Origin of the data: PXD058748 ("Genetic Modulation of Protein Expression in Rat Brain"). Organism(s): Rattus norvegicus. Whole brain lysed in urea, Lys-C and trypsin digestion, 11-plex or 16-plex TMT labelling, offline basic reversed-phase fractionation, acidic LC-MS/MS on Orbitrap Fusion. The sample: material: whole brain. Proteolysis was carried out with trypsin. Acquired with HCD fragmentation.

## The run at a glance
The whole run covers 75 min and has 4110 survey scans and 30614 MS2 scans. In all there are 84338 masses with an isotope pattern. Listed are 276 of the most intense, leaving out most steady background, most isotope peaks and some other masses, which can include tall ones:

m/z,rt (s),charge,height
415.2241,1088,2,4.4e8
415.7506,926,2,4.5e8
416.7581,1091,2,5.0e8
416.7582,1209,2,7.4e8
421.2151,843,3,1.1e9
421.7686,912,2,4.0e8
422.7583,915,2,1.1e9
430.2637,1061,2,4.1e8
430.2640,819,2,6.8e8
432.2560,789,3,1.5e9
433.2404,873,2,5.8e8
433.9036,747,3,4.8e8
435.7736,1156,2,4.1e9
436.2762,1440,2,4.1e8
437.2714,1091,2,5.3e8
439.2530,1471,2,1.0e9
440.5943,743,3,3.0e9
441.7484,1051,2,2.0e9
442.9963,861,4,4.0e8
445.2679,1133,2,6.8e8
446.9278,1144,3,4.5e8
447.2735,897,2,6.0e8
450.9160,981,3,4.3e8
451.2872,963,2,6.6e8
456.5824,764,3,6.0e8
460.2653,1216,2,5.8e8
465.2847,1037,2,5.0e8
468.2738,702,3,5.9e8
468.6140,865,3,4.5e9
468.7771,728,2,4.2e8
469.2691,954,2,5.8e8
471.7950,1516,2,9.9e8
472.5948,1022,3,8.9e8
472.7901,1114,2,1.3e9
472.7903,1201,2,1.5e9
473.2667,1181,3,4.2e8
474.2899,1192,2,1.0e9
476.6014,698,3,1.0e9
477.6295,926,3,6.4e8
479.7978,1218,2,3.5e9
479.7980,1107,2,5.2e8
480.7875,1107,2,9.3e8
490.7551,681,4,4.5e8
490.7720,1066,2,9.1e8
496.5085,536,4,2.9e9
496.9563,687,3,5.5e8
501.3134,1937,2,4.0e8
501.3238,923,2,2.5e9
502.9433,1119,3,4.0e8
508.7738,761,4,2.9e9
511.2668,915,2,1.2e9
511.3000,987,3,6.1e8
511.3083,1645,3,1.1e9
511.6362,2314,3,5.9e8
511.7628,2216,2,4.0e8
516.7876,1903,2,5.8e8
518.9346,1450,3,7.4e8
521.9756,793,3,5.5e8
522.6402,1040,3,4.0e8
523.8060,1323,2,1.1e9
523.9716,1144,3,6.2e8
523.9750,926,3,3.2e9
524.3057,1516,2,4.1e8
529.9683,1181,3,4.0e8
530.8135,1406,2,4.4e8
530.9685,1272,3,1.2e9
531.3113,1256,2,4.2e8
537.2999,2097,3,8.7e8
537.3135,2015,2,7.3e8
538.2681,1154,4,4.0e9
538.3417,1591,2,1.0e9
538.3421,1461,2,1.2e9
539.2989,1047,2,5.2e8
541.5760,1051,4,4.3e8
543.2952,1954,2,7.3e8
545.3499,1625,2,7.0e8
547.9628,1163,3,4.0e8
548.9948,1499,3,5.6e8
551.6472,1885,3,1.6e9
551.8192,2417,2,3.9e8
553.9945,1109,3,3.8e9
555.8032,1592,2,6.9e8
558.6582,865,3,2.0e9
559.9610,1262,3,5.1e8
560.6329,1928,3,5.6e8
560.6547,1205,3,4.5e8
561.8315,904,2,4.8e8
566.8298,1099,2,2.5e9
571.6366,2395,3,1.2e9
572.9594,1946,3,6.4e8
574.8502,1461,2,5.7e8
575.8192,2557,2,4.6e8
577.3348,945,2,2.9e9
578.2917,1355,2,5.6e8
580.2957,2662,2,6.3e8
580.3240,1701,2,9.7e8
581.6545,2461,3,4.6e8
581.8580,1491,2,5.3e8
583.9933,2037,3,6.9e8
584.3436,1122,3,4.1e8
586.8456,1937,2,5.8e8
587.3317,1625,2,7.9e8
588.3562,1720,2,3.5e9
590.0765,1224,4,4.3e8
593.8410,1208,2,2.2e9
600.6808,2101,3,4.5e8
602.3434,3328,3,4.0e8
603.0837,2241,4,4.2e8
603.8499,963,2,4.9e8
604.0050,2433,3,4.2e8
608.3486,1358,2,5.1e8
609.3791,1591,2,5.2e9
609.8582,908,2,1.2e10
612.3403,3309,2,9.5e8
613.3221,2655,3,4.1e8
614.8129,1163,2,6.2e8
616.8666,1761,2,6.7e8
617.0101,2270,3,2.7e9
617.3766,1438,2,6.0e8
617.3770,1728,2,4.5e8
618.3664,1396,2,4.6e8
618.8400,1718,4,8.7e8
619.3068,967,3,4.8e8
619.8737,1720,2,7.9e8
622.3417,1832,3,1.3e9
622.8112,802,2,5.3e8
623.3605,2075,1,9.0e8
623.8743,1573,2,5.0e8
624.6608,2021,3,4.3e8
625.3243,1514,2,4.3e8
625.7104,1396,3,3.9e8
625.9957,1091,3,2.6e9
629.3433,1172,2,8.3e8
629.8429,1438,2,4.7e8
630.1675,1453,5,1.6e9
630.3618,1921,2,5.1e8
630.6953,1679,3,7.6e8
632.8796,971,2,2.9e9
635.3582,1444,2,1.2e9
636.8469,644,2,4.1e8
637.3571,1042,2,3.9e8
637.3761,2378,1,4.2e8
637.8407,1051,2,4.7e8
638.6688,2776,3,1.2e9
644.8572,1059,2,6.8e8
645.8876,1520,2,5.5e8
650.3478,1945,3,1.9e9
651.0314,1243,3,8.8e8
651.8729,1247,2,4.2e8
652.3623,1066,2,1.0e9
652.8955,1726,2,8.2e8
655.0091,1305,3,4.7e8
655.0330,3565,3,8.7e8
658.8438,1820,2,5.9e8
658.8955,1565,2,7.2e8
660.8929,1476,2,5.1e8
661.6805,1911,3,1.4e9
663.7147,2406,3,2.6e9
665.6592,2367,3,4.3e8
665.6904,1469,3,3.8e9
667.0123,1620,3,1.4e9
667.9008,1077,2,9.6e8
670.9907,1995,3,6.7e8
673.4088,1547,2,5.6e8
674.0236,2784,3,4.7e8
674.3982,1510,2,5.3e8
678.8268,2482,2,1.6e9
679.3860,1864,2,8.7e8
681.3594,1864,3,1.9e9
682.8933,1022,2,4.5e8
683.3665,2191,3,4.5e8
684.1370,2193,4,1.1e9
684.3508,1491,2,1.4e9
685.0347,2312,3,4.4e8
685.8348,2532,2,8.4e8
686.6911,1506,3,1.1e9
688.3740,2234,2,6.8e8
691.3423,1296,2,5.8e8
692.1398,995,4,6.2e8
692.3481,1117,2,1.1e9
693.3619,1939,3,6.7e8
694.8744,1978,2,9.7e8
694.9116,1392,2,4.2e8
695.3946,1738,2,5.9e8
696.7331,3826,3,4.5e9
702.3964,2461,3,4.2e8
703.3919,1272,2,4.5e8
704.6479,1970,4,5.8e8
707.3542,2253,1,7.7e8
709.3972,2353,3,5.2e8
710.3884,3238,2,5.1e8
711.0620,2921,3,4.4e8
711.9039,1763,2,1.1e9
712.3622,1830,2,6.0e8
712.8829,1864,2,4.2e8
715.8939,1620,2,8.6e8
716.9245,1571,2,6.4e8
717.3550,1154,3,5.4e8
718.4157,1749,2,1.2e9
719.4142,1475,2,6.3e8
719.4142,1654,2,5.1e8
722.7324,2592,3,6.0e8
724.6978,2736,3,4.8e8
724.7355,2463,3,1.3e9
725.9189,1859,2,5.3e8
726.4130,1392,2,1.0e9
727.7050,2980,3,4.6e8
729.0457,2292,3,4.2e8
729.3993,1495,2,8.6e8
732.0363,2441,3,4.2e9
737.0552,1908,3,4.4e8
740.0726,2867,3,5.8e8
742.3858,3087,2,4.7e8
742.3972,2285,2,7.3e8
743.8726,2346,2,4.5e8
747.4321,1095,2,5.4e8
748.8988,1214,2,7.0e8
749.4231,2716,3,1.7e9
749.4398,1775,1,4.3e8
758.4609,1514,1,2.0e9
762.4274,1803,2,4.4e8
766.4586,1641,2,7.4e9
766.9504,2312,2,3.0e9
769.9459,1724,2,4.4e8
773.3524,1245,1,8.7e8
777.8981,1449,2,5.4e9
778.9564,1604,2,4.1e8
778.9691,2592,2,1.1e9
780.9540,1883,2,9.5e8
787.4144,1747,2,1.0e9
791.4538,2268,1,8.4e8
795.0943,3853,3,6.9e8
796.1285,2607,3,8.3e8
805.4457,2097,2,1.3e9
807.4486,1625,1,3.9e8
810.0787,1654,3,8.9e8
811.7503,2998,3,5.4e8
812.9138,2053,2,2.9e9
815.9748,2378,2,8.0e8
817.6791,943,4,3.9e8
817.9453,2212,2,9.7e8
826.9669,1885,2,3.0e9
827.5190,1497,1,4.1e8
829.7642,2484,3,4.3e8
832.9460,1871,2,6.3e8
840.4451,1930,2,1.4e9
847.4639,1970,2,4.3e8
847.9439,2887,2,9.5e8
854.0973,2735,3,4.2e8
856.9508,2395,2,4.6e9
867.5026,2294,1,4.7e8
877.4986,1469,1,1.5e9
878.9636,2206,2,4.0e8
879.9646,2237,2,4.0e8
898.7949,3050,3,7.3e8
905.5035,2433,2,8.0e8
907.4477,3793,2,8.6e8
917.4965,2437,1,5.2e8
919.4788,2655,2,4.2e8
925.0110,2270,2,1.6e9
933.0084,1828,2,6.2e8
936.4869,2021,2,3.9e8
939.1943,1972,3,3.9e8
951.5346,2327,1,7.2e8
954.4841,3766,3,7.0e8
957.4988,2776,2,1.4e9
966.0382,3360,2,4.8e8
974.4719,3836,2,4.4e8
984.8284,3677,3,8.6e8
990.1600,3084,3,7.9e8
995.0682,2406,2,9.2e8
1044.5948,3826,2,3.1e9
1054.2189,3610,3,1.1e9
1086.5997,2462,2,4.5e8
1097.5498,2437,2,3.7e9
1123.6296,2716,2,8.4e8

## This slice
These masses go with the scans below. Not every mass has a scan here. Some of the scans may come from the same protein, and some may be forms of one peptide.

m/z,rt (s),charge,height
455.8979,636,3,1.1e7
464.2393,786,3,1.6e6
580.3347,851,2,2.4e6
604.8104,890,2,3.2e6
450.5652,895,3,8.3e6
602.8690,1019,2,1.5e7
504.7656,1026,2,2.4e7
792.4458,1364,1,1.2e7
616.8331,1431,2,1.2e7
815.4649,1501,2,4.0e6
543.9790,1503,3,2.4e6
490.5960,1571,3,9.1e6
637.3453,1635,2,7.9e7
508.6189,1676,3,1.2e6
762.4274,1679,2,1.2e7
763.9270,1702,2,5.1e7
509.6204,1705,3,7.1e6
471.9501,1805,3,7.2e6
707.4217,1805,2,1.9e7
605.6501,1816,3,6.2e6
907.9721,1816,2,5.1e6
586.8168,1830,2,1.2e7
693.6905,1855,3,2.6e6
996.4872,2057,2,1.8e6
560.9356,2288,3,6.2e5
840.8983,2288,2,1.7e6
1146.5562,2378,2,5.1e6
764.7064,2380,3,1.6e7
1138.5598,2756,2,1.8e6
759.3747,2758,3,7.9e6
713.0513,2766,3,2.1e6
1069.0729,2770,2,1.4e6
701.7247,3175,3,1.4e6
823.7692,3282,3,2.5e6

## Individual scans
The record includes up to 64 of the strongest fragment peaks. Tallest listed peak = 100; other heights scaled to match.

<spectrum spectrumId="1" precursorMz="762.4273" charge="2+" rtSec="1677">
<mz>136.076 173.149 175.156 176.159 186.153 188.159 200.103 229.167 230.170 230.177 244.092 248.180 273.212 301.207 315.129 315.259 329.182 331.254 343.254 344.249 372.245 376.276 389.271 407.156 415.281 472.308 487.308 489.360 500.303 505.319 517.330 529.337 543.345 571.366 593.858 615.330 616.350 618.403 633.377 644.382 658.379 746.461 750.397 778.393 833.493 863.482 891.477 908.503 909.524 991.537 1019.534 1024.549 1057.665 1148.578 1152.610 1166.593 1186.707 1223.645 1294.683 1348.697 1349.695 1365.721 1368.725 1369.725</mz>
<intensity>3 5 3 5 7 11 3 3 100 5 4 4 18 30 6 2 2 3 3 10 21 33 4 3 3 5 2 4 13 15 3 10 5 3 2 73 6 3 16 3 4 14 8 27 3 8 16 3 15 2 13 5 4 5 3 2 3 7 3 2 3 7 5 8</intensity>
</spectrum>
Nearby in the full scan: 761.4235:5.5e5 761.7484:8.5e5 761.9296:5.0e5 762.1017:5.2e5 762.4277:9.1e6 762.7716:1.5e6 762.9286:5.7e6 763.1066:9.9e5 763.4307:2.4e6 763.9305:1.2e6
Annotated peaks: 376.276 [y1]; 505.319 [y2]; 633.377 [y3]; 746.461 [y4]; 909.524 [y5]; 1024.549 [y6]; 1152.610 [y7]; 1223.645 [y8]; 301.207 [b1]; 372.245 [b2]; 500.303 [b3]; 615.330 [b4]; 778.393 [b5]; 891.477 [b6]; 1019.534 [b7]; 1148.578 [b8]; 487.308 [y2-H2O]; 616.350 [y3-NH3]; 273.212 [a1]; 344.249 [a2]; 472.308 [a3]; 750.397 [a5]; 863.482 [a6]; 991.537 [a7]; 200.103 [internal AQ]; 244.092 [internal QD]; 315.129 [internal AQD]; 407.156 [internal QDY]; 136.076 [immonium Y]; 230.170 [tag ion]
What it could be:
  (tmt)-AAQDYLQEK(tmt)	99%
Source protein: HEAT repeat containing 5B (Heatr5b, A0ABK0LGW6)

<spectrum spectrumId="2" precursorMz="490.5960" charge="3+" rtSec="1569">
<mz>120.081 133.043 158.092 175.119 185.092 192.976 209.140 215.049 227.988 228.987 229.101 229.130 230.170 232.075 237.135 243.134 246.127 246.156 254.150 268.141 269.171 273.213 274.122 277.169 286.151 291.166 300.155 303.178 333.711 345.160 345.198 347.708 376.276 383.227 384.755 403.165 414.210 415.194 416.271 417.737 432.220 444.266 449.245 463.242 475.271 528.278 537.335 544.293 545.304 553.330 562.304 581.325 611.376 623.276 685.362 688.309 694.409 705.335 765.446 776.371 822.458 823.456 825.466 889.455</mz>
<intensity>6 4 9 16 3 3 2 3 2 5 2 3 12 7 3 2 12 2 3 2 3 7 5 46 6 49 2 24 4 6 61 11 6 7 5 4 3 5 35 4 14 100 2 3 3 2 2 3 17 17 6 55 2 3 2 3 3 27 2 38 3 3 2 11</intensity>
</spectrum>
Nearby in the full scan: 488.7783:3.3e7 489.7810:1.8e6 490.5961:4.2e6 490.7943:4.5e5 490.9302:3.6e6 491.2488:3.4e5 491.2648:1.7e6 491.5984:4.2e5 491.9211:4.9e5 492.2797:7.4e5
Annotated peaks: 175.119 [y1]; 246.156 [y2]; 303.178 [y3]; 432.220 [y4]; 545.304 [y5]; 705.335 [y6]; 776.371 [y7]; 889.455 [y8]; 345.198 [b1]; 444.266 [b2]; 581.325 [b3]; 291.166 [b3^2]; 694.409 [b4]; 347.708 [b4^2]; 765.446 [b5]; 383.227 [b5^2]; 463.242 [b6^2]; 158.092 [y1-NH3]; 229.130 [y2-NH3]; 286.151 [y3-NH3]; 414.210 [y4-H2O]; 415.194 [y4-NH3]; 528.278 [y5-NH3]; 688.309 [y6-NH3]; 416.271 [a2]; 553.330 [a3]; 209.140 [internal VH-CO]; 232.075 [internal AC(cam)]; 237.135 [internal VH]; 243.134 [internal LE]; 246.127 [internal C(cam)L-CO]; 274.122 [internal C(cam)L]; 300.155 [internal LEG]; 345.160 [internal LAC(cam)]; 403.165 [internal C(cam)LE]; 133.043 [immonium C(cam)]; 230.170 [tag ion]
What it could be:
  (tmt)-DVHLAC(cam)LEGAR	99%
Source protein: C-type lectin domain containing 16A (Clec16a, A0A8I5ZW56)

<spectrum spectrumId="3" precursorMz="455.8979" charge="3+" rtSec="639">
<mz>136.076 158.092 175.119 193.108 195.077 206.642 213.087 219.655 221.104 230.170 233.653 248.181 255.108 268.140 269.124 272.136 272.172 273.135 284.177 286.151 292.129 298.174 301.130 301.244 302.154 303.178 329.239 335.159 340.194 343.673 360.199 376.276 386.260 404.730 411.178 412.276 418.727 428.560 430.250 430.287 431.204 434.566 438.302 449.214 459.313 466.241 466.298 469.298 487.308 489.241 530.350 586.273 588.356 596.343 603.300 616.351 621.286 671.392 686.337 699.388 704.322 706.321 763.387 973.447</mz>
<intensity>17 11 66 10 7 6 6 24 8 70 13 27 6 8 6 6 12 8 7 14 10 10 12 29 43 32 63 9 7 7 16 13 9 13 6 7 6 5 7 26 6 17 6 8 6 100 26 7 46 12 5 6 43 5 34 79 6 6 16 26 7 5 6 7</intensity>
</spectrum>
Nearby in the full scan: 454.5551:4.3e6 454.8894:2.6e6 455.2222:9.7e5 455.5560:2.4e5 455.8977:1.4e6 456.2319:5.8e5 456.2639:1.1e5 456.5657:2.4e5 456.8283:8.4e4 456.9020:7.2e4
Annotated peaks: 175.119 [y1]; 303.178 [y2]; 466.241 [y3]; 603.300 [y4]; 302.154 [y4^2]; 329.239 [b1]; 430.287 [b2]; 487.308 [b3]; 616.351 [b4]; 763.387 [b5]; 158.092 [y1-NH3]; 286.151 [y2-NH3]; 449.214 [y3-NH3]; 586.273 [y4-NH3]; 686.337 [y5-CH4SO]; 973.447 [y8-CH4SO]; 412.276 [b2-H2O]; 469.298 [b3-H2O]; 699.388 [b5-CH4SO]; 301.244 [a1]; 459.313 [a3]; 588.356 [a4]; 434.566 [p-CH4SO^3]; 273.135 [internal HY-CO]; 292.129 [internal YQ]; 301.130 [internal HY]; 136.076 [immonium Y]; 230.170 [tag ion]
What it could be:
  (tmt)-VTGEM(ox)HYQR	99%
Source protein: N-acylglucosamine 2-epimerase (Renbp, P51607)

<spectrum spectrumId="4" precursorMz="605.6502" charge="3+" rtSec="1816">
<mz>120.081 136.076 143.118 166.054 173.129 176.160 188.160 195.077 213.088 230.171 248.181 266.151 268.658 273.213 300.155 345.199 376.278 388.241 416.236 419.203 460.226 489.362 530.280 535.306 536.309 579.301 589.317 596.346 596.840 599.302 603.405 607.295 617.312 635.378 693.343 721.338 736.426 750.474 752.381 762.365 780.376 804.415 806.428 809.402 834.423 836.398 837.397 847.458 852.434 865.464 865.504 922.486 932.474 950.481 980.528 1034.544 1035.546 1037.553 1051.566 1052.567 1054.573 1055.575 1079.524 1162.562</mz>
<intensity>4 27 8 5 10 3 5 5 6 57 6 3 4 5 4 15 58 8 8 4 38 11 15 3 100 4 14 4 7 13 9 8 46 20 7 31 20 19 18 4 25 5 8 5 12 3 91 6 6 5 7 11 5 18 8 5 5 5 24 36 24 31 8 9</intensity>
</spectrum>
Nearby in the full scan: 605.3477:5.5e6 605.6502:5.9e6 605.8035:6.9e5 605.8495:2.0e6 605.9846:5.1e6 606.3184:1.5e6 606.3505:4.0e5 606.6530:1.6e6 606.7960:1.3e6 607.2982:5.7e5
Annotated peaks: 376.278 [y1]; 536.309 [y2]; 268.658 [y2^2]; 635.378 [y3]; 736.426 [y4]; 865.464 [y5]; 416.236 [b2]; 530.280 [b3]; 617.312 [b4]; 780.376 [b5]; 837.397 [b6]; 950.481 [b7]; 1079.524 [b8]; 847.458 [y5-H2O]; 599.302 [b4-H2O]; 762.365 [b5-H2O]; 932.474 [b7-H2O]; 1162.562 [b9-H2O]; 388.241 [a2]; 589.317 [a4]; 752.381 [a5]; 809.402 [a6]; 922.486 [a7]; 300.155 [internal GLE]; 136.076 [immonium Y]; 230.171 [tag ion]
What it could be:
  (tmt)-GENSYGLETVC(cam)K(tmt)	99%
Source protein: Phosphatidylinositol-3,5-bisphosphate 3-phosphatase MTMR2 (Mtmr2, A6JN73)

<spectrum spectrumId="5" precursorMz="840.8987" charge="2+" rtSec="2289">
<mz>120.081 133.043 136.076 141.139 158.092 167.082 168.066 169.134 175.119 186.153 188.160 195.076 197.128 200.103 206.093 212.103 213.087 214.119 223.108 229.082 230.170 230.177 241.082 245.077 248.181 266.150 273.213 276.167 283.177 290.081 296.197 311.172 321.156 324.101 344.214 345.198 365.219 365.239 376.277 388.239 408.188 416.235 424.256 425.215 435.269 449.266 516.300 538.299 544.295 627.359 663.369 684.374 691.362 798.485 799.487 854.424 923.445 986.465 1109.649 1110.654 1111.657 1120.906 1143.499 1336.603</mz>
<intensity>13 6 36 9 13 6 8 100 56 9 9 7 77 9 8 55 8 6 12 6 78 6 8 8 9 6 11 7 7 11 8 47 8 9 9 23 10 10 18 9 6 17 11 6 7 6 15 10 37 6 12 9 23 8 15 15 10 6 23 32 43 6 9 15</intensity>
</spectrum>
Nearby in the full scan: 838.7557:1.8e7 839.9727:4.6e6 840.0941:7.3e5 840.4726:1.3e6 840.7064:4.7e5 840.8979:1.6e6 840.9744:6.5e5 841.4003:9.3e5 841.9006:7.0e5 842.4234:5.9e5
Annotated peaks: 175.119 [y1]; 425.215 [y3]; 538.299 [y4]; 1336.603 [y10]; 345.198 [b1]; 416.235 [b2]; 544.295 [b3]; 691.362 [b4]; 854.424 [b5]; 1143.499 [b7]; 158.092 [y1-NH3]; 321.156 [y2-NH3]; 408.188 [y3-NH3]; 388.239 [a2]; 516.300 [a3]; 663.369 [a4]; 120.081 [immonium F]; 133.043 [immonium C(cam)]; 136.076 [immonium Y]; 230.170 [tag ion]
What it could be:
  (tmt)-DAQFYC(cam)ELSYR	99%
Source protein: Cell surface glycoprotein MUC18 (Mcam, Q9EPF2)

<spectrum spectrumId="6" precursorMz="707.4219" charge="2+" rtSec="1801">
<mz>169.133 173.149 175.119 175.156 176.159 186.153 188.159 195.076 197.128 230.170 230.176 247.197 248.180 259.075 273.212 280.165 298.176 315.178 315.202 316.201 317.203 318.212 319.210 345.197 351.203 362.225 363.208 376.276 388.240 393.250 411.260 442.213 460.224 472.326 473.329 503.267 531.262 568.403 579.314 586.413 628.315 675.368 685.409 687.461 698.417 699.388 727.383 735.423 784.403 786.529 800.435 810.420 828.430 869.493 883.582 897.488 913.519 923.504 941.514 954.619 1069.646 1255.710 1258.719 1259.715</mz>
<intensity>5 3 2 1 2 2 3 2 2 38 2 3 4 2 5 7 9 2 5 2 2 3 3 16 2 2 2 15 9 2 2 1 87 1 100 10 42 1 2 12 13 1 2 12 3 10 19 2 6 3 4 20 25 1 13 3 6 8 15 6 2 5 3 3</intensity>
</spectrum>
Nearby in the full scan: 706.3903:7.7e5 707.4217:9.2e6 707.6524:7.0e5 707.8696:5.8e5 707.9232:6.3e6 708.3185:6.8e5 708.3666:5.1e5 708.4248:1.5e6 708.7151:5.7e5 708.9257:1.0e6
Annotated peaks: 376.276 [y1]; 473.329 [y2]; 586.413 [y3]; 687.461 [y4]; 786.529 [y5]; 883.582 [y6]; 954.619 [y7]; 1069.646 [y8]; 345.197 [b1]; 460.224 [b2]; 531.262 [b3]; 628.315 [b4]; 727.383 [b5]; 828.430 [b6]; 941.514 [b7]; 568.403 [y3-H2O]; 442.213 [b2-H2O]; 810.420 [b6-H2O]; 923.504 [b7-H2O]; 317.203 [a1]; 503.267 [a3]; 699.388 [a5]; 800.435 [a6]; 913.519 [a7]; 698.417 [p-H2O^2]; 169.133 [internal PV-CO]; 197.128 [internal PV]; 280.165 [internal PVT-H2O]; 298.176 [internal PVT]; 411.260 [internal PVTL]; 230.170 [tag ion]
What it could be:
  (tmt)-DDAPVTLPK(tmt)	99%
Source protein: Amyloid beta precursor like protein 1 (Aplp1, A6J9X4)

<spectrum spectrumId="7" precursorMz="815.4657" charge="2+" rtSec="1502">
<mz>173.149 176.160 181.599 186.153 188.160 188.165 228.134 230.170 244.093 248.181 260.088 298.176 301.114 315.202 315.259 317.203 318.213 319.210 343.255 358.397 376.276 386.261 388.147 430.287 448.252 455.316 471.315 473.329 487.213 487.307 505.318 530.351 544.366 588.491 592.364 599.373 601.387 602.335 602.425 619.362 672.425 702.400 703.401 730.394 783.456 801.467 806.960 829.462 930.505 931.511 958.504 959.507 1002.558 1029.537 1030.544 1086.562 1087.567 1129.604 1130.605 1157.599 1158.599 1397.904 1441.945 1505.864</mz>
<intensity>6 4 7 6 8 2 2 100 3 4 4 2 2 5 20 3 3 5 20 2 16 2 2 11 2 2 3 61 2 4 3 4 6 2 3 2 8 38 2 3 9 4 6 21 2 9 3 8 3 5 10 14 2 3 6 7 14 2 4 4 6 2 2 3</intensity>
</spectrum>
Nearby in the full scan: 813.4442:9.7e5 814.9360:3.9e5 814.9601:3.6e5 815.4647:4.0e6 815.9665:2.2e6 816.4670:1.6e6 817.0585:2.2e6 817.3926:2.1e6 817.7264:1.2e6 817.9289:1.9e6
Annotated peaks: 376.276 [y1]; 473.329 [y2]; 544.366 [y3]; 601.387 [y4]; 672.425 [y5]; 801.467 [y6]; 343.255 [b1]; 430.287 [b2]; 487.307 [b3]; 602.335 [b4]; 730.394 [b5]; 829.462 [b6]; 958.504 [b7]; 1029.537 [b8]; 1086.562 [b9]; 1157.599 [b10]; 455.316 [y2-H2O]; 783.456 [y6-H2O]; 315.259 [a1]; 702.400 [a5]; 930.505 [a7]; 1129.604 [a10]; 228.134 [internal QV]; 244.093 [internal DQ]; 260.088 [internal SGD]; 301.114 [internal GDQ]; 388.147 [internal SGDQ]; 230.170 [tag ion]; 1158.599 [b10 M+1]
What it could be:
  (tmt)-LSGDQVEAGAPK(tmt)	99%
Source protein: Treacher Collins Franceschetti syndrome 1, homolog (Predicted), isoform CRA_a (Tcof1_predicted, A6IXE0)

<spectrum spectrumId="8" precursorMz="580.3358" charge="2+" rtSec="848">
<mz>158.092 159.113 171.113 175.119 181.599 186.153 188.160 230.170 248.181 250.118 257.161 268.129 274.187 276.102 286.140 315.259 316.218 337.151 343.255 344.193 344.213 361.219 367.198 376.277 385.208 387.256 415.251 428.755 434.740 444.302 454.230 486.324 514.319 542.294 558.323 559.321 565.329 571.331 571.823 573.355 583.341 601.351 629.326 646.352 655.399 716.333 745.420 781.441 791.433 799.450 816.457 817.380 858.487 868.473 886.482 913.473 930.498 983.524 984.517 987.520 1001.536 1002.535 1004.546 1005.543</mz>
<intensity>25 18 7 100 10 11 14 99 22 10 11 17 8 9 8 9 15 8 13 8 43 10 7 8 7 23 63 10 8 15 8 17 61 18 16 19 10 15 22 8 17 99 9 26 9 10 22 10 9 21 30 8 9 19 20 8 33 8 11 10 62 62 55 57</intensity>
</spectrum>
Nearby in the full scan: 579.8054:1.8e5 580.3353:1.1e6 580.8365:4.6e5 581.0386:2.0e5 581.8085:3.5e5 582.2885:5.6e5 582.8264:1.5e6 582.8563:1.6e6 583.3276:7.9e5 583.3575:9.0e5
Annotated peaks: 175.119 [y1]; 274.187 [y2]; 361.219 [y3]; 559.321 [y5]; 646.352 [y6]; 745.420 [y7]; 816.457 [y8]; 344.213 [b1]; 415.251 [b2]; 514.319 [b3]; 601.351 [b4]; 799.450 [b6]; 886.482 [b7]; 158.092 [y1-NH3]; 257.161 [y2-NH3]; 344.193 [y3-NH3]; 542.294 [y5-NH3]; 629.326 [y6-NH3]; 583.341 [b4-H2O]; 781.441 [b6-H2O]; 868.473 [b7-H2O]; 316.218 [a1]; 387.256 [a2]; 486.324 [a3]; 573.355 [a4]; 858.487 [a7]; 571.331 [p-H2O^2]; 571.823 [p-NH3^2]; 171.113 [internal AV]; 268.129 [internal SPT-H2O]; 286.140 [internal SPT]; 385.208 [internal VSPT]; 230.170 [tag ion]
What it could be:
  (tmt)-NAVSPTSVR	99%
Source protein: Sidoreflexin (Sfxn2, A6JHN0)

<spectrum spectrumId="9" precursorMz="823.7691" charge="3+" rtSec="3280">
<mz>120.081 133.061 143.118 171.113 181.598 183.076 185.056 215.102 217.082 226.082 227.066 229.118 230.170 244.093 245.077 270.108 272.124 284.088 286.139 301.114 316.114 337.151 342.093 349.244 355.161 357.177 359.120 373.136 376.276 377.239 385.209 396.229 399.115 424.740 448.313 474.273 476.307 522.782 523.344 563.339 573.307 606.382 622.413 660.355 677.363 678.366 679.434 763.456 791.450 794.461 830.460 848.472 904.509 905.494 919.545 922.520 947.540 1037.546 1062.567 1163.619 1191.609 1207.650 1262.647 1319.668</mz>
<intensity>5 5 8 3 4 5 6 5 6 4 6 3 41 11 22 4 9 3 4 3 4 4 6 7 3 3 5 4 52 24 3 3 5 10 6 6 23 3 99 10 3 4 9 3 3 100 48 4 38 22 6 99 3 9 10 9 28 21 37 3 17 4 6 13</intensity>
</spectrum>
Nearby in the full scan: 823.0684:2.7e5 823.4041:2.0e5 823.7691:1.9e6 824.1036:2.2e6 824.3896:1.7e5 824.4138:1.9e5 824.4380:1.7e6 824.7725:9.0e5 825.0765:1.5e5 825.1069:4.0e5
Annotated peaks: 376.276 [y1]; 523.344 [y2]; 622.413 [y3]; 679.434 [y4]; 794.461 [y5]; 922.520 [y6]; 1037.546 [y7]; 1207.650 [y9]; 377.239 [b1]; 476.307 [b2]; 563.339 [b3]; 678.366 [b4]; 791.450 [b5]; 848.472 [b6]; 947.540 [b7]; 1062.567 [b8]; 1191.609 [b9]; 1262.647 [b10]; 1319.668 [b11]; 904.509 [y6-H2O]; 905.494 [y6-NH3]; 660.355 [b4-H2O]; 830.460 [b6-H2O]; 349.244 [a1]; 448.313 [a2]; 763.456 [a5]; 919.545 [a7]; 1163.619 [a9]; 143.118 [internal LG-CO]; 171.113 [internal LG]; 215.102 [internal VD]; 217.082 [internal DE-CO]; 227.066 [internal DE-H2O]; 229.118 [internal DL]; 244.093 [internal DQ]; 245.077 [internal DE]; 272.124 [internal GVD]; 286.139 [internal DLG]; 301.114 [internal QDG]; 316.114 [internal DEA]; 357.177 [internal IDQ]; 359.120 [internal DQD]; 373.136 [internal DEAG]; 385.209 [internal DLGV]; 120.081 [immonium F]; 230.170 [tag ion]
What it could be:
  (tmt)-FVSDLGVDEAGIDQDGVFK(tmt)	99%
Source protein: Ubiquitin-protein ligase E3B (Ube3b, A6J202)

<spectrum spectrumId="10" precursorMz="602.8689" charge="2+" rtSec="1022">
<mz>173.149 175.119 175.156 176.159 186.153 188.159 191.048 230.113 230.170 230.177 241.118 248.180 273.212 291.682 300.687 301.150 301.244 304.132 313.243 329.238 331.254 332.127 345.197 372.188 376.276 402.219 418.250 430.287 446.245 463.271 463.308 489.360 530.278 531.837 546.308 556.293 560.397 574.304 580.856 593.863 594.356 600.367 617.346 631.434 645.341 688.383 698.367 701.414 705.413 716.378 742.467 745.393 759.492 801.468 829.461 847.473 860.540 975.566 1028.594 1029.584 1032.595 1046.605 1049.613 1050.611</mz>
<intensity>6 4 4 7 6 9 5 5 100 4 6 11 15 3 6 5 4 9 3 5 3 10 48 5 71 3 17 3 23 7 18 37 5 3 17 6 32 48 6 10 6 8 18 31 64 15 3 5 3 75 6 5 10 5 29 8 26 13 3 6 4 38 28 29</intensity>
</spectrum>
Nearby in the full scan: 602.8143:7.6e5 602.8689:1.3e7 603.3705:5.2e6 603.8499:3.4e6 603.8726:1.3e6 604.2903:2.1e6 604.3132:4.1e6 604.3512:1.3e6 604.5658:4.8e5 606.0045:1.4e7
Annotated peaks: 376.276 [y1]; 489.360 [y2]; 560.397 [y3]; 631.434 [y4]; 759.492 [y5]; 860.540 [y6]; 345.197 [b1]; 446.245 [b2]; 574.304 [b3]; 645.341 [b4]; 716.378 [b5]; 829.461 [b6]; 742.467 [y5-NH3]; 556.293 [b3-H2O]; 698.367 [b5-H2O]; 418.250 [a2]; 546.308 [a3]; 617.346 [a4]; 688.383 [a5]; 801.468 [a6]; 593.863 [p-H2O^2]; 594.356 [p-NH3^2]; 230.113 [internal TQ]; 301.150 [internal TQA]; 372.188 [internal TQAA]; 230.170 [tag ion]
What it could be:
  (tmt)-DTQAAIK(tmt)	99%
Source protein: TOX high mobility group box family member 2 (Tox2, Q76IQ7) (or a close relative)

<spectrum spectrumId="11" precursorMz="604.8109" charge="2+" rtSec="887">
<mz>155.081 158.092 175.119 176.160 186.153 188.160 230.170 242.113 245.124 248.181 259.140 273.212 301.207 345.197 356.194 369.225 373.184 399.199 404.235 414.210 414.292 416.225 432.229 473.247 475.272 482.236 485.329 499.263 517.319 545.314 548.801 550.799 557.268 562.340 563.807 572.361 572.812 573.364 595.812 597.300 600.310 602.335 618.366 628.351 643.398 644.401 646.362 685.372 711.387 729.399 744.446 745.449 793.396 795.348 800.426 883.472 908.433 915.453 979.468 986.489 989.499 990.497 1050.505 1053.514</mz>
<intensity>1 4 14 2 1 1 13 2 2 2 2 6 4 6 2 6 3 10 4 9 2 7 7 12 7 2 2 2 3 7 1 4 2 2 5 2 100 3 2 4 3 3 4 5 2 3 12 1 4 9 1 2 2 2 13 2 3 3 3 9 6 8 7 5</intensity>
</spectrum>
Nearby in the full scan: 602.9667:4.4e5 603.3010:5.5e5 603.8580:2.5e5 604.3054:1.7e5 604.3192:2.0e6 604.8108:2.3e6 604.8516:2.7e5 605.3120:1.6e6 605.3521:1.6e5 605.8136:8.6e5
Annotated peaks: 175.119 [y1]; 416.225 [y4]; 345.197 [b1]; 432.229 [b2]; 545.314 [b3]; 646.362 [b4]; 793.396 [b5]; 158.092 [y1-NH3]; 245.124 [y2-NH3]; 399.199 [y4-NH3]; 499.263 [y5-CH4SO]; 600.310 [y6-CH4SO]; 800.426 [y8-CH4SO]; 628.351 [b4-H2O]; 729.399 [b5-CH4SO]; 883.472 [b7-CH4SO]; 404.235 [a2]; 517.319 [a3]; 618.366 [a4]; 572.812 [p-CH4SO^2]; 242.113 [internal PGS]; 230.170 [tag ion]
What it could be:
  (tmt)-DSLTM(ox)PGSR	99%
Source protein: Serine/threonine-protein kinase MARK2 (Mark2, A0A8I5Y7M0)

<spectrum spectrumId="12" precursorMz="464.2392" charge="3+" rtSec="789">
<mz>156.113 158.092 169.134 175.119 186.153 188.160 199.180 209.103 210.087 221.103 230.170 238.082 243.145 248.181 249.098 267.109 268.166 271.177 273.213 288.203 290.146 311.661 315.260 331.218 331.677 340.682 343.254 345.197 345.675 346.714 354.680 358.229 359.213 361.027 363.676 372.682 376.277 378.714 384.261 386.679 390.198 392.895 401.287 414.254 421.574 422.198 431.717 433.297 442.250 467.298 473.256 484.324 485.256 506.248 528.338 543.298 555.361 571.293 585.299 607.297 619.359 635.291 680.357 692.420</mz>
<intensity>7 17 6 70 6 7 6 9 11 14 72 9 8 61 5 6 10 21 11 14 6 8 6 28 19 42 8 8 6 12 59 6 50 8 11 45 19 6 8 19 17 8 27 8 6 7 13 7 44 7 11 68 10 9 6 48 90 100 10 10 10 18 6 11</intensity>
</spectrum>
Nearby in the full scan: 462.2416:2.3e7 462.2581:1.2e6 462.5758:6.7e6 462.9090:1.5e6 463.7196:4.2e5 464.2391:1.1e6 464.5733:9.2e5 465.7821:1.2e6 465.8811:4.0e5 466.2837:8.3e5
Annotated peaks: 175.119 [y1]; 288.203 [y2]; 401.287 [y3]; 619.359 [y5]; 378.714 [y6^2]; 359.213 [b1]; 506.248 [b2]; 635.291 [b3]; 386.679 [b4^2]; 422.198 [b5^2]; 158.092 [y1-NH3]; 271.177 [y2-NH3]; 384.261 [y3-NH3]; 484.324 [y4-CH4SO]; 555.361 [y5-CH4SO]; 692.420 [y6-CH4SO]; 346.714 [y6-CH4SO^2]; 442.250 [b2-CH4SO]; 571.293 [b3-CH4SO]; 331.218 [a1]; 607.297 [a3]; 230.170 [tag ion]
What it could be:
  (tmt)-EM(ox)EHAM(ox)LIR	99%
Source protein: Serine/threonine-protein kinase TAO3 (Taok3, Q53UA7)

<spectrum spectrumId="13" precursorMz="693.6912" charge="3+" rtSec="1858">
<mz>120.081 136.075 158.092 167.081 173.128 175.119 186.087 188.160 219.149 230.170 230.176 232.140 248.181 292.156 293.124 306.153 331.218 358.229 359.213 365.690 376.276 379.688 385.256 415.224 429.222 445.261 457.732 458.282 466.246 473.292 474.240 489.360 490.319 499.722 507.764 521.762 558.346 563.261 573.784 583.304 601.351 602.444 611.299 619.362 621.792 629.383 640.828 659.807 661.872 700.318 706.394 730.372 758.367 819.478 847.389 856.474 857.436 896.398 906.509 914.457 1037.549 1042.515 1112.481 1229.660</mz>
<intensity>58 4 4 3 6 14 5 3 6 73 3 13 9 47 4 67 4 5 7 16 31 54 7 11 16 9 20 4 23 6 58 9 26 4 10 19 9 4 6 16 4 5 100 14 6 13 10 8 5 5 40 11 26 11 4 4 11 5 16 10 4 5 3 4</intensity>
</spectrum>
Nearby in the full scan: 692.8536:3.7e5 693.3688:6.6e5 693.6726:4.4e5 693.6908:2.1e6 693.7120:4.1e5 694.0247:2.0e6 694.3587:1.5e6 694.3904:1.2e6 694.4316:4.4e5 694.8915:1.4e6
Annotated peaks: 376.276 [y1]; 490.319 [y2]; 619.362 [y3]; 706.394 [y4]; 819.478 [y5]; 906.509 [y6]; 1037.549 [y7]; 583.304 [y8^2]; 359.213 [b1]; 474.240 [b2]; 611.299 [b3]; 306.153 [b3^2]; 758.367 [b4]; 379.688 [b4^2]; 857.436 [b5]; 429.222 [b5^2]; 914.457 [b6]; 457.732 [b6^2]; 1042.515 [b7]; 521.762 [b7^2]; 473.292 [y2-NH3]; 601.351 [y3-H2O]; 621.792 [b9-H2O^2]; 331.218 [a1]; 730.372 [a4]; 158.092 [internal GQ-CO]; 186.087 [internal GQ]; 120.081 [immonium F]; 230.170 [tag ion]
What it could be:
  (tmt)-EDHFVGQMSLSENK(tmt)	99%
Source protein: PDZ domain-containing protein 8 (Pdzd8, D3ZXY2)

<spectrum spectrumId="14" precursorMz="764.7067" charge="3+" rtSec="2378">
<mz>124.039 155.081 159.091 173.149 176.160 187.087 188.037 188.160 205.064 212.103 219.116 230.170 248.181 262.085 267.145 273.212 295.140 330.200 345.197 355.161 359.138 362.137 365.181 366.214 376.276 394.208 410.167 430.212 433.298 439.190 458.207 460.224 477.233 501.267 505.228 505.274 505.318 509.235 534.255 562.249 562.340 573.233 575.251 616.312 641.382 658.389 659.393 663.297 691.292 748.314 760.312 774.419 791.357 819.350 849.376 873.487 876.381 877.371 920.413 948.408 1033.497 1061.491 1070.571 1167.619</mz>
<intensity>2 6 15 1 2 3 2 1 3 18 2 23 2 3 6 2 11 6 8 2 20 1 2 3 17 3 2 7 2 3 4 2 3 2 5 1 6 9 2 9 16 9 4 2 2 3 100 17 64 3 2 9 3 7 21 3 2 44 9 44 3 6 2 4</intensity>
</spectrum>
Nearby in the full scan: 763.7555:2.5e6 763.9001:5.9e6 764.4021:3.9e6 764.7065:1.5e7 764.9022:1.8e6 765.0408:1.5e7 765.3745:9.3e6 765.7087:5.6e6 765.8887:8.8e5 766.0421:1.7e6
Annotated peaks: 376.276 [y1]; 505.318 [y2]; 562.340 [y3]; 659.393 [y4]; 330.200 [y4^2]; 774.419 [y5]; 873.487 [y6]; 616.312 [y10^2]; 345.197 [b1]; 505.228 [b2]; 562.249 [b3]; 691.292 [b4]; 877.371 [b5]; 948.408 [b6]; 1061.491 [b7]; 641.382 [y4-H2O]; 1070.571 [y9-CH4SO]; 1167.619 [y10-CH4SO]; 477.233 [a2]; 534.255 [a3]; 663.297 [a4]; 849.376 [a5]; 920.413 [a6]; 1033.497 [a7]; 155.081 [internal PG]; 205.064 [internal GM(ox)]; 212.103 [internal PGG]; 262.085 [internal GGM(ox)]; 359.138 [internal PGGM(ox)]; 362.137 [internal M(ox)VD]; 458.207 [internal PGGM(ox)V]; 573.233 [internal PGGM(ox)VD]; 159.091 [immonium W]; 230.170 [tag ion]
What it could be:
  (tmt)-DC(cam)GEWAIPGGM(ox)VDPGEK(tmt)	99%
Source protein: ADP-ribose pyrophosphatase, mitochondrial (Nudt9, Q5XIG0)

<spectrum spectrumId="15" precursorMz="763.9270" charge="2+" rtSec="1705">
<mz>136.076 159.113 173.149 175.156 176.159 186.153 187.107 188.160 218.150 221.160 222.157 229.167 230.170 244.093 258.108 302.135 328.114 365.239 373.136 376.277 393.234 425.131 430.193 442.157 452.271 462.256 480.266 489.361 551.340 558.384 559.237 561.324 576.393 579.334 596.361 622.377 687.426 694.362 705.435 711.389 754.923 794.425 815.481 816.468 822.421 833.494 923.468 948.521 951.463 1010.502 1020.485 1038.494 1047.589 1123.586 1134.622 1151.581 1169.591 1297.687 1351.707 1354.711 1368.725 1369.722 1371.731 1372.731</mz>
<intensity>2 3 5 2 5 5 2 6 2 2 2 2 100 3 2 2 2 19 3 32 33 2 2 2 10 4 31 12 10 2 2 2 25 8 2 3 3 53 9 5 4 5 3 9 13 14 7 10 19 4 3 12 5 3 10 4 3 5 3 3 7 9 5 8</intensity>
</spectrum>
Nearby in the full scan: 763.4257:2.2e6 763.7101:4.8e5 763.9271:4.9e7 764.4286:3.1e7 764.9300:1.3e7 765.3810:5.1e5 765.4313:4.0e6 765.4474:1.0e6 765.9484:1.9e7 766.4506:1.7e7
Annotated peaks: 376.277 [y1]; 489.361 [y2]; 576.393 [y3]; 705.435 [y4]; 833.494 [y5]; 948.521 [y6]; 1047.589 [y7]; 1134.622 [y8]; 393.234 [b1]; 480.266 [b2]; 579.334 [b3]; 694.362 [b4]; 822.421 [b5]; 951.463 [b6]; 1038.494 [b7]; 1151.581 [b8]; 558.384 [y3-H2O]; 687.426 [y4-H2O]; 815.481 [y5-H2O]; 816.468 [y5-NH3]; 462.256 [b2-H2O]; 561.324 [b3-H2O]; 1020.485 [b7-H2O]; 365.239 [a1]; 452.271 [a2]; 551.340 [a3]; 794.425 [a5]; 923.468 [a6]; 1010.502 [a7]; 1123.586 [a8]; 754.923 [p-H2O^2]; 159.113 [internal SV-CO]; 187.107 [internal SV]; 244.093 [internal DQ]; 258.108 [internal QE]; 302.135 [internal SVD]; 373.136 [internal DQE]; 430.193 [internal SVDQ]; 136.076 [immonium Y]; 230.170 [tag ion]
What it could be:
  (tmt)-YSVDQESLK(tmt)	99%
Source protein: Neurolysin, mitochondrial (Nln, P42676)

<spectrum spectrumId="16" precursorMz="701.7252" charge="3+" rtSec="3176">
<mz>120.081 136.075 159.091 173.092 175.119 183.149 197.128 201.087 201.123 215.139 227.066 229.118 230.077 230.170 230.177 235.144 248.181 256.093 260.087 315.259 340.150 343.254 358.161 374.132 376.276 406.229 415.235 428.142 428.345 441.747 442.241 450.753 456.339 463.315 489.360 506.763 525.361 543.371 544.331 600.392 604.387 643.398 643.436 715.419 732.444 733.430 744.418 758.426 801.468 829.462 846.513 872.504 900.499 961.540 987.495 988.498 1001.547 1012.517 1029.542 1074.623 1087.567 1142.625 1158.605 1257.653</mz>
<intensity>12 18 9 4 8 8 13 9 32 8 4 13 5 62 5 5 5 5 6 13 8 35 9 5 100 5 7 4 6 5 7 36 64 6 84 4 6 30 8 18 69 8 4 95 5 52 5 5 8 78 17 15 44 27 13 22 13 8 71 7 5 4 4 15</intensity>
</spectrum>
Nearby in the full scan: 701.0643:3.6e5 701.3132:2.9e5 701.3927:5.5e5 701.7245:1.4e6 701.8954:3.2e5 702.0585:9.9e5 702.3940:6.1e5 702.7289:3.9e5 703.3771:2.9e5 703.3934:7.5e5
Annotated peaks: 376.276 [y1]; 489.360 [y2]; 604.387 [y3]; 733.430 [y4]; 846.513 [y5]; 961.540 [y6]; 1074.623 [y7]; 343.254 [b1]; 456.339 [b2]; 543.371 [b3]; 600.392 [b4]; 715.419 [b5]; 829.462 [b6]; 900.499 [b7]; 1029.542 [b8]; 1142.625 [b9]; 1257.653 [b10]; 525.361 [b3-H2O]; 1012.517 [b8-NH3]; 315.259 [a1]; 428.345 [a2]; 801.468 [a6]; 872.504 [a7]; 1001.547 [a8]; 173.092 [internal AE-CO]; 201.087 [internal AE]; 201.123 [internal IS]; 229.118 [internal ID]; 230.077 [internal DN]; 260.087 [internal SGD]; 340.150 [internal EID-H2O]; 358.161 [internal EID]; 374.132 [internal SGDN]; 230.170 [tag ion]
What it could be:
  (tmt)-LISGDNAEIDLEDLK(tmt)	99%
Source protein: Ubiquitin-protein ligase E3B (Ube3b, A6J202)

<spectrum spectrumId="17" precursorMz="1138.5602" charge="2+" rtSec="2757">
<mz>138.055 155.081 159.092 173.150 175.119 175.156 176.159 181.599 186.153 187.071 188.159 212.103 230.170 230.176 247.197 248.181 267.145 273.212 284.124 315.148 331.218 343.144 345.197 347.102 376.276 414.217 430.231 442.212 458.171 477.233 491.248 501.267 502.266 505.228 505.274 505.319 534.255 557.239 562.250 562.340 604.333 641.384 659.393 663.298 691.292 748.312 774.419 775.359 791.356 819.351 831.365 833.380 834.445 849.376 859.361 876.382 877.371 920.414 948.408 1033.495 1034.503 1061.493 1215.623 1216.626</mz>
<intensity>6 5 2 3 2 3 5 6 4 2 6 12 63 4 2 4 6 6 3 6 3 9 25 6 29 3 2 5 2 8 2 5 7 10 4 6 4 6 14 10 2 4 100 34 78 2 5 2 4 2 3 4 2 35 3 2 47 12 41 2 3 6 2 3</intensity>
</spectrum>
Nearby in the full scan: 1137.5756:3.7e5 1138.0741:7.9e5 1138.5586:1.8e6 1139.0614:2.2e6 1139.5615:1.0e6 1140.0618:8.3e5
Relative to scan 14, this peptide measures about 15.99 Da lighter. Recurring here: scan 14's b5, b6, b7, y1, y2, y3, y4 and y5.
Annotated peaks: 376.276 [y1]; 505.319 [y2]; 562.340 [y3]; 659.393 [y4]; 774.419 [y5]; 1215.623 [y10]; 345.197 [b1]; 505.228 [b2]; 562.250 [b3]; 691.292 [b4]; 877.371 [b5]; 948.408 [b6]; 1061.493 [b7]; 641.384 [y4-H2O]; 859.361 [b5-H2O]; 477.233 [a2]; 534.255 [a3]; 663.298 [a4]; 849.376 [a5]; 920.414 [a6]; 1033.495 [a7]; 155.081 [internal PG]; 187.071 [internal GE]; 212.103 [internal PGG]; 284.124 [internal PGE]; 343.144 [internal PGGM]; 347.102 [internal C(cam)GE]; 442.212 [internal PGGMV]; 557.239 [internal PGGMVD]; 159.092 [immonium W]; 230.170 [tag ion]; 1034.503 [a7 M+1]; 1216.626 [y10 M+1]
What it could be:
  (tmt)-DC(cam)GEWAIPGGMVDPGEK(tmt)	99%
Source protein: ADP-ribose pyrophosphatase, mitochondrial (Nudt9, Q5XIG0)

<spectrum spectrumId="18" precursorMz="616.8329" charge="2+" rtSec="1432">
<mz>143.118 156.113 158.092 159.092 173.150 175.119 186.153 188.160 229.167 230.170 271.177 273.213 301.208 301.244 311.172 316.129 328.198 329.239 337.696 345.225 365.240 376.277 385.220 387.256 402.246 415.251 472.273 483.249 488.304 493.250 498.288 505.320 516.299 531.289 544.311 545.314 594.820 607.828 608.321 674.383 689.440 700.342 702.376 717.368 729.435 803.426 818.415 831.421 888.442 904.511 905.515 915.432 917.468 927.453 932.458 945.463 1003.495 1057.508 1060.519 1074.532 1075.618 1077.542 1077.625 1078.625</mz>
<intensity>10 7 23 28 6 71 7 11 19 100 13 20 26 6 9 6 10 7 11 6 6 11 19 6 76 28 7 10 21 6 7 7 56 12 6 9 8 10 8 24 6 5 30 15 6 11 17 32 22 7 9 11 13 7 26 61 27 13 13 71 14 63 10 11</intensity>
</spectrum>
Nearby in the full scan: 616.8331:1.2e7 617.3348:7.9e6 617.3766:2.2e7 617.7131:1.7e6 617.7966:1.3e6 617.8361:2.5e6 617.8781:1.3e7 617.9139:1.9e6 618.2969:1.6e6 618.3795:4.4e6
Annotated peaks: 175.119 [y1]; 345.225 [y3]; 402.246 [y4]; 531.289 [y5]; 717.368 [y6]; 818.415 [y7]; 932.458 [y8]; 301.208 [b1]; 415.251 [b2]; 516.299 [b3]; 702.376 [b4]; 831.421 [b5]; 888.442 [b6]; 945.463 [b7]; 158.092 [y1-NH3]; 271.177 [y2-NH3]; 328.198 [y3-NH3]; 385.220 [y4-NH3]; 700.342 [y6-NH3]; 915.432 [y8-NH3]; 498.288 [b3-H2O]; 927.453 [b7-H2O]; 273.213 [a1]; 387.256 [a2]; 488.304 [a3]; 674.383 [a4]; 803.426 [a5]; 917.468 [a7]; 607.828 [p-H2O^2]; 608.321 [p-NH3^2]; 316.129 [internal WE]; 159.092 [immonium W]; 230.170 [tag ion]
What it could be:
  (tmt)-ANTWEGGIR	99%
Source protein: Steryl-sulfatase (Sts, P15589)

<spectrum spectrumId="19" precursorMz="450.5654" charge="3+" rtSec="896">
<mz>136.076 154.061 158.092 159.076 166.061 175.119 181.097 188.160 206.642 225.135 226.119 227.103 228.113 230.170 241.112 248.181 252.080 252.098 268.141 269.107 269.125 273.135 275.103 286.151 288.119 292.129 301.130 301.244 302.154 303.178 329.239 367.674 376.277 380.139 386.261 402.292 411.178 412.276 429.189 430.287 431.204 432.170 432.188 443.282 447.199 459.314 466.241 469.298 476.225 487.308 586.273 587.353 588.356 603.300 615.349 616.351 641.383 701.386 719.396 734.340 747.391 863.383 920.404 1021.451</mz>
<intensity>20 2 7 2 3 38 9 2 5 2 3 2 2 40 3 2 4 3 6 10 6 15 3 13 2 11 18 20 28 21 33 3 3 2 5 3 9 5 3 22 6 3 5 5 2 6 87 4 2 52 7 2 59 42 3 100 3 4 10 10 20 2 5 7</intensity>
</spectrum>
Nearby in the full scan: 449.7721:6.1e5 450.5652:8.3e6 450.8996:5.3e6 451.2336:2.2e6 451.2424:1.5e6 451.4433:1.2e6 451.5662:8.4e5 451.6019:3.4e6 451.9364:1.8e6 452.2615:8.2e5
Compared with scan 3, this peptide measures about 16.00 Da lighter. Shared peaks include scan 3's b2, b3, b4, y1, y2, y3, y4 and y4^2. Shifted by that mass: that scan's b5 to 747.391.
Annotated peaks: 175.119 [y1]; 303.178 [y2]; 466.241 [y3]; 603.300 [y4]; 302.154 [y4^2]; 734.340 [y5]; 367.674 [y5^2]; 863.383 [y6]; 920.404 [y7]; 1021.451 [y8]; 329.239 [b1]; 430.287 [b2]; 487.308 [b3]; 616.351 [b4]; 747.391 [b5]; 158.092 [y1-NH3]; 286.151 [y2-NH3]; 586.273 [y4-NH3]; 412.276 [b2-H2O]; 469.298 [b3-H2O]; 301.244 [a1]; 402.292 [a2]; 459.314 [a3]; 588.356 [a4]; 719.396 [a5]; 159.076 [internal TG]; 241.112 [internal MH-CO]; 269.107 [internal MH]; 273.135 [internal HY-CO]; 288.119 [internal TGE]; 292.129 [internal YQ]; 301.130 [internal HY]; 429.189 [internal HYQ]; 432.170 [internal MHY]; 136.076 [immonium Y]; 230.170 [tag ion]
What it could be:
  (tmt)-VTGEMHYQR	99%
Source protein: N-acylglucosamine 2-epimerase (Renbp, P51607)

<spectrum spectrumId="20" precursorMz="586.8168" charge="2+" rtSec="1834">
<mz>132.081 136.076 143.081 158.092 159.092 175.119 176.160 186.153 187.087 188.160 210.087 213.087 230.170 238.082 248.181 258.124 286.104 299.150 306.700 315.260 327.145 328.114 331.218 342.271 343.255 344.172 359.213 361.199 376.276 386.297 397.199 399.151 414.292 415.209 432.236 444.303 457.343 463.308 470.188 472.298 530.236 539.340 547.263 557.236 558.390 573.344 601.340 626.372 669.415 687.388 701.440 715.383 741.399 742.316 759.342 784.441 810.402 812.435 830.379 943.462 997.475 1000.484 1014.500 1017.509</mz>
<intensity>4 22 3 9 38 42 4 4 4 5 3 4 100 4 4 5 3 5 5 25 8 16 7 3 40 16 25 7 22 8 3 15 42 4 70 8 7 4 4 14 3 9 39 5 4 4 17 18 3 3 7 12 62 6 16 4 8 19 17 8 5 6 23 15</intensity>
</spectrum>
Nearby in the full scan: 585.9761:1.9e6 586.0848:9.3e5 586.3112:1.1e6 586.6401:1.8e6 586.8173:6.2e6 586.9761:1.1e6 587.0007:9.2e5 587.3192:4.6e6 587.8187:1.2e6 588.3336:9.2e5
Annotated peaks: 175.119 [y1]; 361.199 [y2]; 432.236 [y3]; 547.263 [y4]; 759.342 [y6]; 830.379 [y7]; 343.255 [b1]; 414.292 [b2]; 626.372 [b4]; 741.399 [b5]; 812.435 [b6]; 158.092 [y1-NH3]; 344.172 [y2-NH3]; 415.209 [y3-NH3]; 530.236 [y4-NH3]; 742.316 [y6-NH3]; 315.260 [a1]; 386.297 [a2]; 784.441 [a6]; 213.087 [internal PD]; 258.124 [internal AW]; 328.114 [internal PDD]; 399.151 [internal APDD]; 159.092 [immonium W]; 230.170 [tag ion]
What it could be:
  (tmt)-LAPDDAWR	99%
Source protein: ubiquitinyl hydrolase 1 (Usp31, D3ZU27)

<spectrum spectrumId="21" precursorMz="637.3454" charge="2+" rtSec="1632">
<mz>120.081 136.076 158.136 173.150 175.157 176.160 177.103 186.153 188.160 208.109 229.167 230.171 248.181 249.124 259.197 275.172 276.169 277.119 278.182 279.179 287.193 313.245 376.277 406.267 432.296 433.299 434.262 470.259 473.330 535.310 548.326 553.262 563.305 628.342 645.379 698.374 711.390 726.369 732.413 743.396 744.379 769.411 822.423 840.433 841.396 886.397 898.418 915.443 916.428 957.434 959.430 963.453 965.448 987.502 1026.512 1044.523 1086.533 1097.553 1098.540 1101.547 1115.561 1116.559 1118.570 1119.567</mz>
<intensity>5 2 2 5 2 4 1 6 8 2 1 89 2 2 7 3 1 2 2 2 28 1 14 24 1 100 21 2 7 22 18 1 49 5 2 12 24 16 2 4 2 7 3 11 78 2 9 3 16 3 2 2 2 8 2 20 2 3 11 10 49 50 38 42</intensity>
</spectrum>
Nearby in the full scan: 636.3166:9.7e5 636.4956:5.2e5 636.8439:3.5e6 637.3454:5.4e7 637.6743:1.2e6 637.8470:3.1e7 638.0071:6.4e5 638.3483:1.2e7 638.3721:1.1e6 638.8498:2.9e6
Annotated peaks: 376.277 [y1]; 433.299 [y2]; 548.326 [y3]; 711.390 [y4]; 840.433 [y5]; 987.502 [y6]; 287.193 [b1]; 434.262 [b2]; 563.305 [b3]; 726.369 [b4]; 841.396 [b5]; 898.418 [b6]; 822.423 [y5-H2O]; 259.197 [a1]; 406.267 [a2]; 535.310 [a3]; 698.374 [a4]; 628.342 [p-H2O^2]; 249.124 [internal FE-CO]; 277.119 [internal FE]; 120.081 [immonium F]; 136.076 [immonium Y]; 230.171 [tag ion]
What it could be:
  (tmt)-GFEYDGK(tmt)	99%
Source protein: Neurolysin, mitochondrial (Nln, P42676)

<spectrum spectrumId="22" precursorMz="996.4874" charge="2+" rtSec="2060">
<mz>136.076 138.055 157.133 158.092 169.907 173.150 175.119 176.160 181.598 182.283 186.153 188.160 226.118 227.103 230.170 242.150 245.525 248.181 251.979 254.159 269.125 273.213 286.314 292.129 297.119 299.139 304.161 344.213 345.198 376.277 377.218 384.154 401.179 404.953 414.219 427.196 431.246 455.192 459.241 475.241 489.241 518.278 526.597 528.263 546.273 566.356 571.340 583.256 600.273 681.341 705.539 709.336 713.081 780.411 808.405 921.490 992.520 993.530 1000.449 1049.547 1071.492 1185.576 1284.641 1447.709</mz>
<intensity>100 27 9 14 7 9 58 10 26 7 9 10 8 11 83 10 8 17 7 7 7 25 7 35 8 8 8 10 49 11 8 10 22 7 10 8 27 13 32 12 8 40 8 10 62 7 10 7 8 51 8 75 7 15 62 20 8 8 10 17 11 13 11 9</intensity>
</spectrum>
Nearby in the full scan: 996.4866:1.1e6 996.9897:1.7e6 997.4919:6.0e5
Annotated peaks: 175.119 [y1]; 304.161 [y2]; 489.241 [y4]; 1000.449 [y8]; 1071.492 [y9]; 345.198 [b1]; 459.241 [b2]; 546.273 [b3]; 709.336 [b4]; 808.405 [b5]; 921.490 [b6]; 992.520 [b7]; 1049.547 [b8]; 158.092 [y1-NH3]; 401.179 [y3-NH3]; 600.273 [y5-NH3]; 528.263 [b3-H2O]; 431.246 [a2]; 518.278 [a3]; 681.341 [a4]; 780.411 [a5]; 242.150 [internal IAG]; 292.129 [internal YQ]; 384.154 [internal GYY]; 455.192 [internal YYQ]; 136.076 [immonium Y]; 230.170 [tag ion]; 993.530 [b7 M+1]
What it could be:
  (tmt)-DNSYVIAGYYQANER	99%
Source protein: ER membrane protein complex subunit 8 (Emc8, Q5FVL2)

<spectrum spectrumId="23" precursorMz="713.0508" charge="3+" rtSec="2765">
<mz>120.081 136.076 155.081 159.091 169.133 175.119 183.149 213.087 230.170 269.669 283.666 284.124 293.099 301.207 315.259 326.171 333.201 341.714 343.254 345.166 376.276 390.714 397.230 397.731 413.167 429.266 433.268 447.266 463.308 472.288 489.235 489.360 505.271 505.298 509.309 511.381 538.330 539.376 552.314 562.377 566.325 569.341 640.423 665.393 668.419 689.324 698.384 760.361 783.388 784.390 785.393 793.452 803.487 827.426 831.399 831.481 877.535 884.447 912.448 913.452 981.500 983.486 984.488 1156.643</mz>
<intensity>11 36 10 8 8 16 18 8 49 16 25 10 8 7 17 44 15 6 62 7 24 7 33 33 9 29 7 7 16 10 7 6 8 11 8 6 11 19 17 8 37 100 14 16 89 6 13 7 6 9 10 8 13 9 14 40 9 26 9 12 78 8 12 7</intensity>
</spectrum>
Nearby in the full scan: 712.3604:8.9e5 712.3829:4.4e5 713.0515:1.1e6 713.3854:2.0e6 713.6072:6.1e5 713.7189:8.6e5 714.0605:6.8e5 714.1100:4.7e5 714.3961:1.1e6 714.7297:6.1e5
Annotated peaks: 175.119 [y1]; 472.288 [y4]; 569.341 [y5]; 698.384 [y6]; 827.426 [y7]; 884.447 [y8]; 981.500 [y9]; 343.254 [b1]; 539.376 [b3]; 668.419 [b4]; 831.481 [b5]; 1156.643 [b8]; 552.314 [y5-NH3]; 315.259 [a1]; 511.381 [a3]; 640.423 [a4]; 803.487 [a5]; 155.081 [internal PG]; 213.087 [internal DP]; 284.124 [internal PGE]; 326.171 [internal PVE]; 413.167 [internal PGEE]; 489.235 [internal PVEY]; 136.076 [immonium Y]; 230.170 [tag ion]
What it could be:
  (tmt)-LPVEYPLDPGEEPPTVR	99%
Source protein: FERM domain containing 4A (Frmd4a, A0A8I6AR03)

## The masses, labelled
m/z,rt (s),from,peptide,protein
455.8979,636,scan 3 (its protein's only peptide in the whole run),(tmt)-VTGEM(ox)HYQR,Renbp (rests on one peptide)
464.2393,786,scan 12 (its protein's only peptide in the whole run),(tmt)-EM(ox)EHAM(ox)LIR,Taok3 (rests on one peptide)
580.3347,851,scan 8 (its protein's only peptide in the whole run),(tmt)-NAVSPTSVR,Sfxn2 (rests on one peptide)
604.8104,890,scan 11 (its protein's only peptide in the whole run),(tmt)-DSLTM(ox)PGSR,Mark2 (rests on one peptide)
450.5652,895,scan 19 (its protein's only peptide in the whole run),(tmt)-VTGEMHYQR,Renbp (rests on one peptide)
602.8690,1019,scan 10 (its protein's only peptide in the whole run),(tmt)-DTQAAIK(tmt),Tox2 (or a close relative) (rests on one peptide)
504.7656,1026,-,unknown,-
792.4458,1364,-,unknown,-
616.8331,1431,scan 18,(tmt)-ANTWEGGIR,Sts
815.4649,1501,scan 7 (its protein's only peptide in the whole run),(tmt)-LSGDQVEAGAPK(tmt),"Treacher Collins Franceschetti syndrome 1, homolog (Predicted), isoform CRA_a (A6IXE0) (rests on one peptide)"
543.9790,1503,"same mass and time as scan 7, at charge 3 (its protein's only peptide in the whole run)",(tmt)-LSGDQVEAGAPK(tmt),"Treacher Collins Franceschetti syndrome 1, homolog (Predicted), isoform CRA_a (A6IXE0) (rests on one peptide)"
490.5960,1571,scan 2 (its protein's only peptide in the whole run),(tmt)-DVHLAC(cam)LEGAR,Clec16a (rests on one peptide)
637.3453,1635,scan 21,(tmt)-GFEYDGK(tmt),Nln
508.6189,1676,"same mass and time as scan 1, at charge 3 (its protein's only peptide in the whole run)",(tmt)-AAQDYLQEK(tmt),Heatr5b (rests on one peptide)
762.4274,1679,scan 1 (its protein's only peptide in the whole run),(tmt)-AAQDYLQEK(tmt),Heatr5b (rests on one peptide)
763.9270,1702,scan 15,(tmt)-YSVDQESLK(tmt),Nln
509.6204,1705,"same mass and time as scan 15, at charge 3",(tmt)-YSVDQESLK(tmt),Nln
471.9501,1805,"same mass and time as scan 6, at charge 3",(tmt)-DDAPVTLPK(tmt),Aplp1
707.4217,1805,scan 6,(tmt)-DDAPVTLPK(tmt),Aplp1
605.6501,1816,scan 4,(tmt)-GENSYGLETVC(cam)K(tmt),Mtmr2
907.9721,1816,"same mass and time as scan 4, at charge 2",(tmt)-GENSYGLETVC(cam)K(tmt),Mtmr2
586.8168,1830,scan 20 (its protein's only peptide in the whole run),(tmt)-LAPDDAWR,Usp31 (rests on one peptide)
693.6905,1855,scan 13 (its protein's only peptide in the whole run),(tmt)-EDHFVGQMSLSENK(tmt),Pdzd8 (rests on one peptide)
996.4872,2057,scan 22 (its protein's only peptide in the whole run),(tmt)-DNSYVIAGYYQANER,Emc8 (rests on one peptide)
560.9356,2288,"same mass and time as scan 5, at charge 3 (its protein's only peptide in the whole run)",(tmt)-DAQFYC(cam)ELSYR,Mcam (rests on one peptide)
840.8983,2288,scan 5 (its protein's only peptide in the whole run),(tmt)-DAQFYC(cam)ELSYR,Mcam (rests on one peptide)
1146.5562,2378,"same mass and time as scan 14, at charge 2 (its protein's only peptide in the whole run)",(tmt)-DC(cam)GEWAIPGGM(ox)VDPGEK(tmt),Nudt9 (rests on one peptide)
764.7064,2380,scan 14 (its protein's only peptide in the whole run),(tmt)-DC(cam)GEWAIPGGM(ox)VDPGEK(tmt),Nudt9 (rests on one peptide)
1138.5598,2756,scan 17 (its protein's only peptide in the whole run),(tmt)-DC(cam)GEWAIPGGMVDPGEK(tmt),Nudt9 (rests on one peptide)
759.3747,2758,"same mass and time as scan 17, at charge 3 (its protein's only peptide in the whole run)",(tmt)-DC(cam)GEWAIPGGMVDPGEK(tmt),Nudt9 (rests on one peptide)
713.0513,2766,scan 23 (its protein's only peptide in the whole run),(tmt)-LPVEYPLDPGEEPPTVR,Frmd4a (rests on one peptide)
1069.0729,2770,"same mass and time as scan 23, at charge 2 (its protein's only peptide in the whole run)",(tmt)-LPVEYPLDPGEEPPTVR,Frmd4a (rests on one peptide)
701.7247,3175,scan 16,(tmt)-LISGDNAEIDLEDLK(tmt),Ube3b
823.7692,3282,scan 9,(tmt)-FVSDLGVDEAGIDQDGVFK(tmt),Ube3b

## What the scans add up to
- Scans 9 and 16: 2 peptides of Ubiquitin-protein ligase E3B (Ube3b, A6J202). These scans cover residues 716-734 and 925-939 of its 1070 residues.
- Scans 15 and 21: 2 peptides of Neurolysin, mitochondrial (Nln, P42676). These scans cover residues 349-355 and 373-381 of its 704 residues.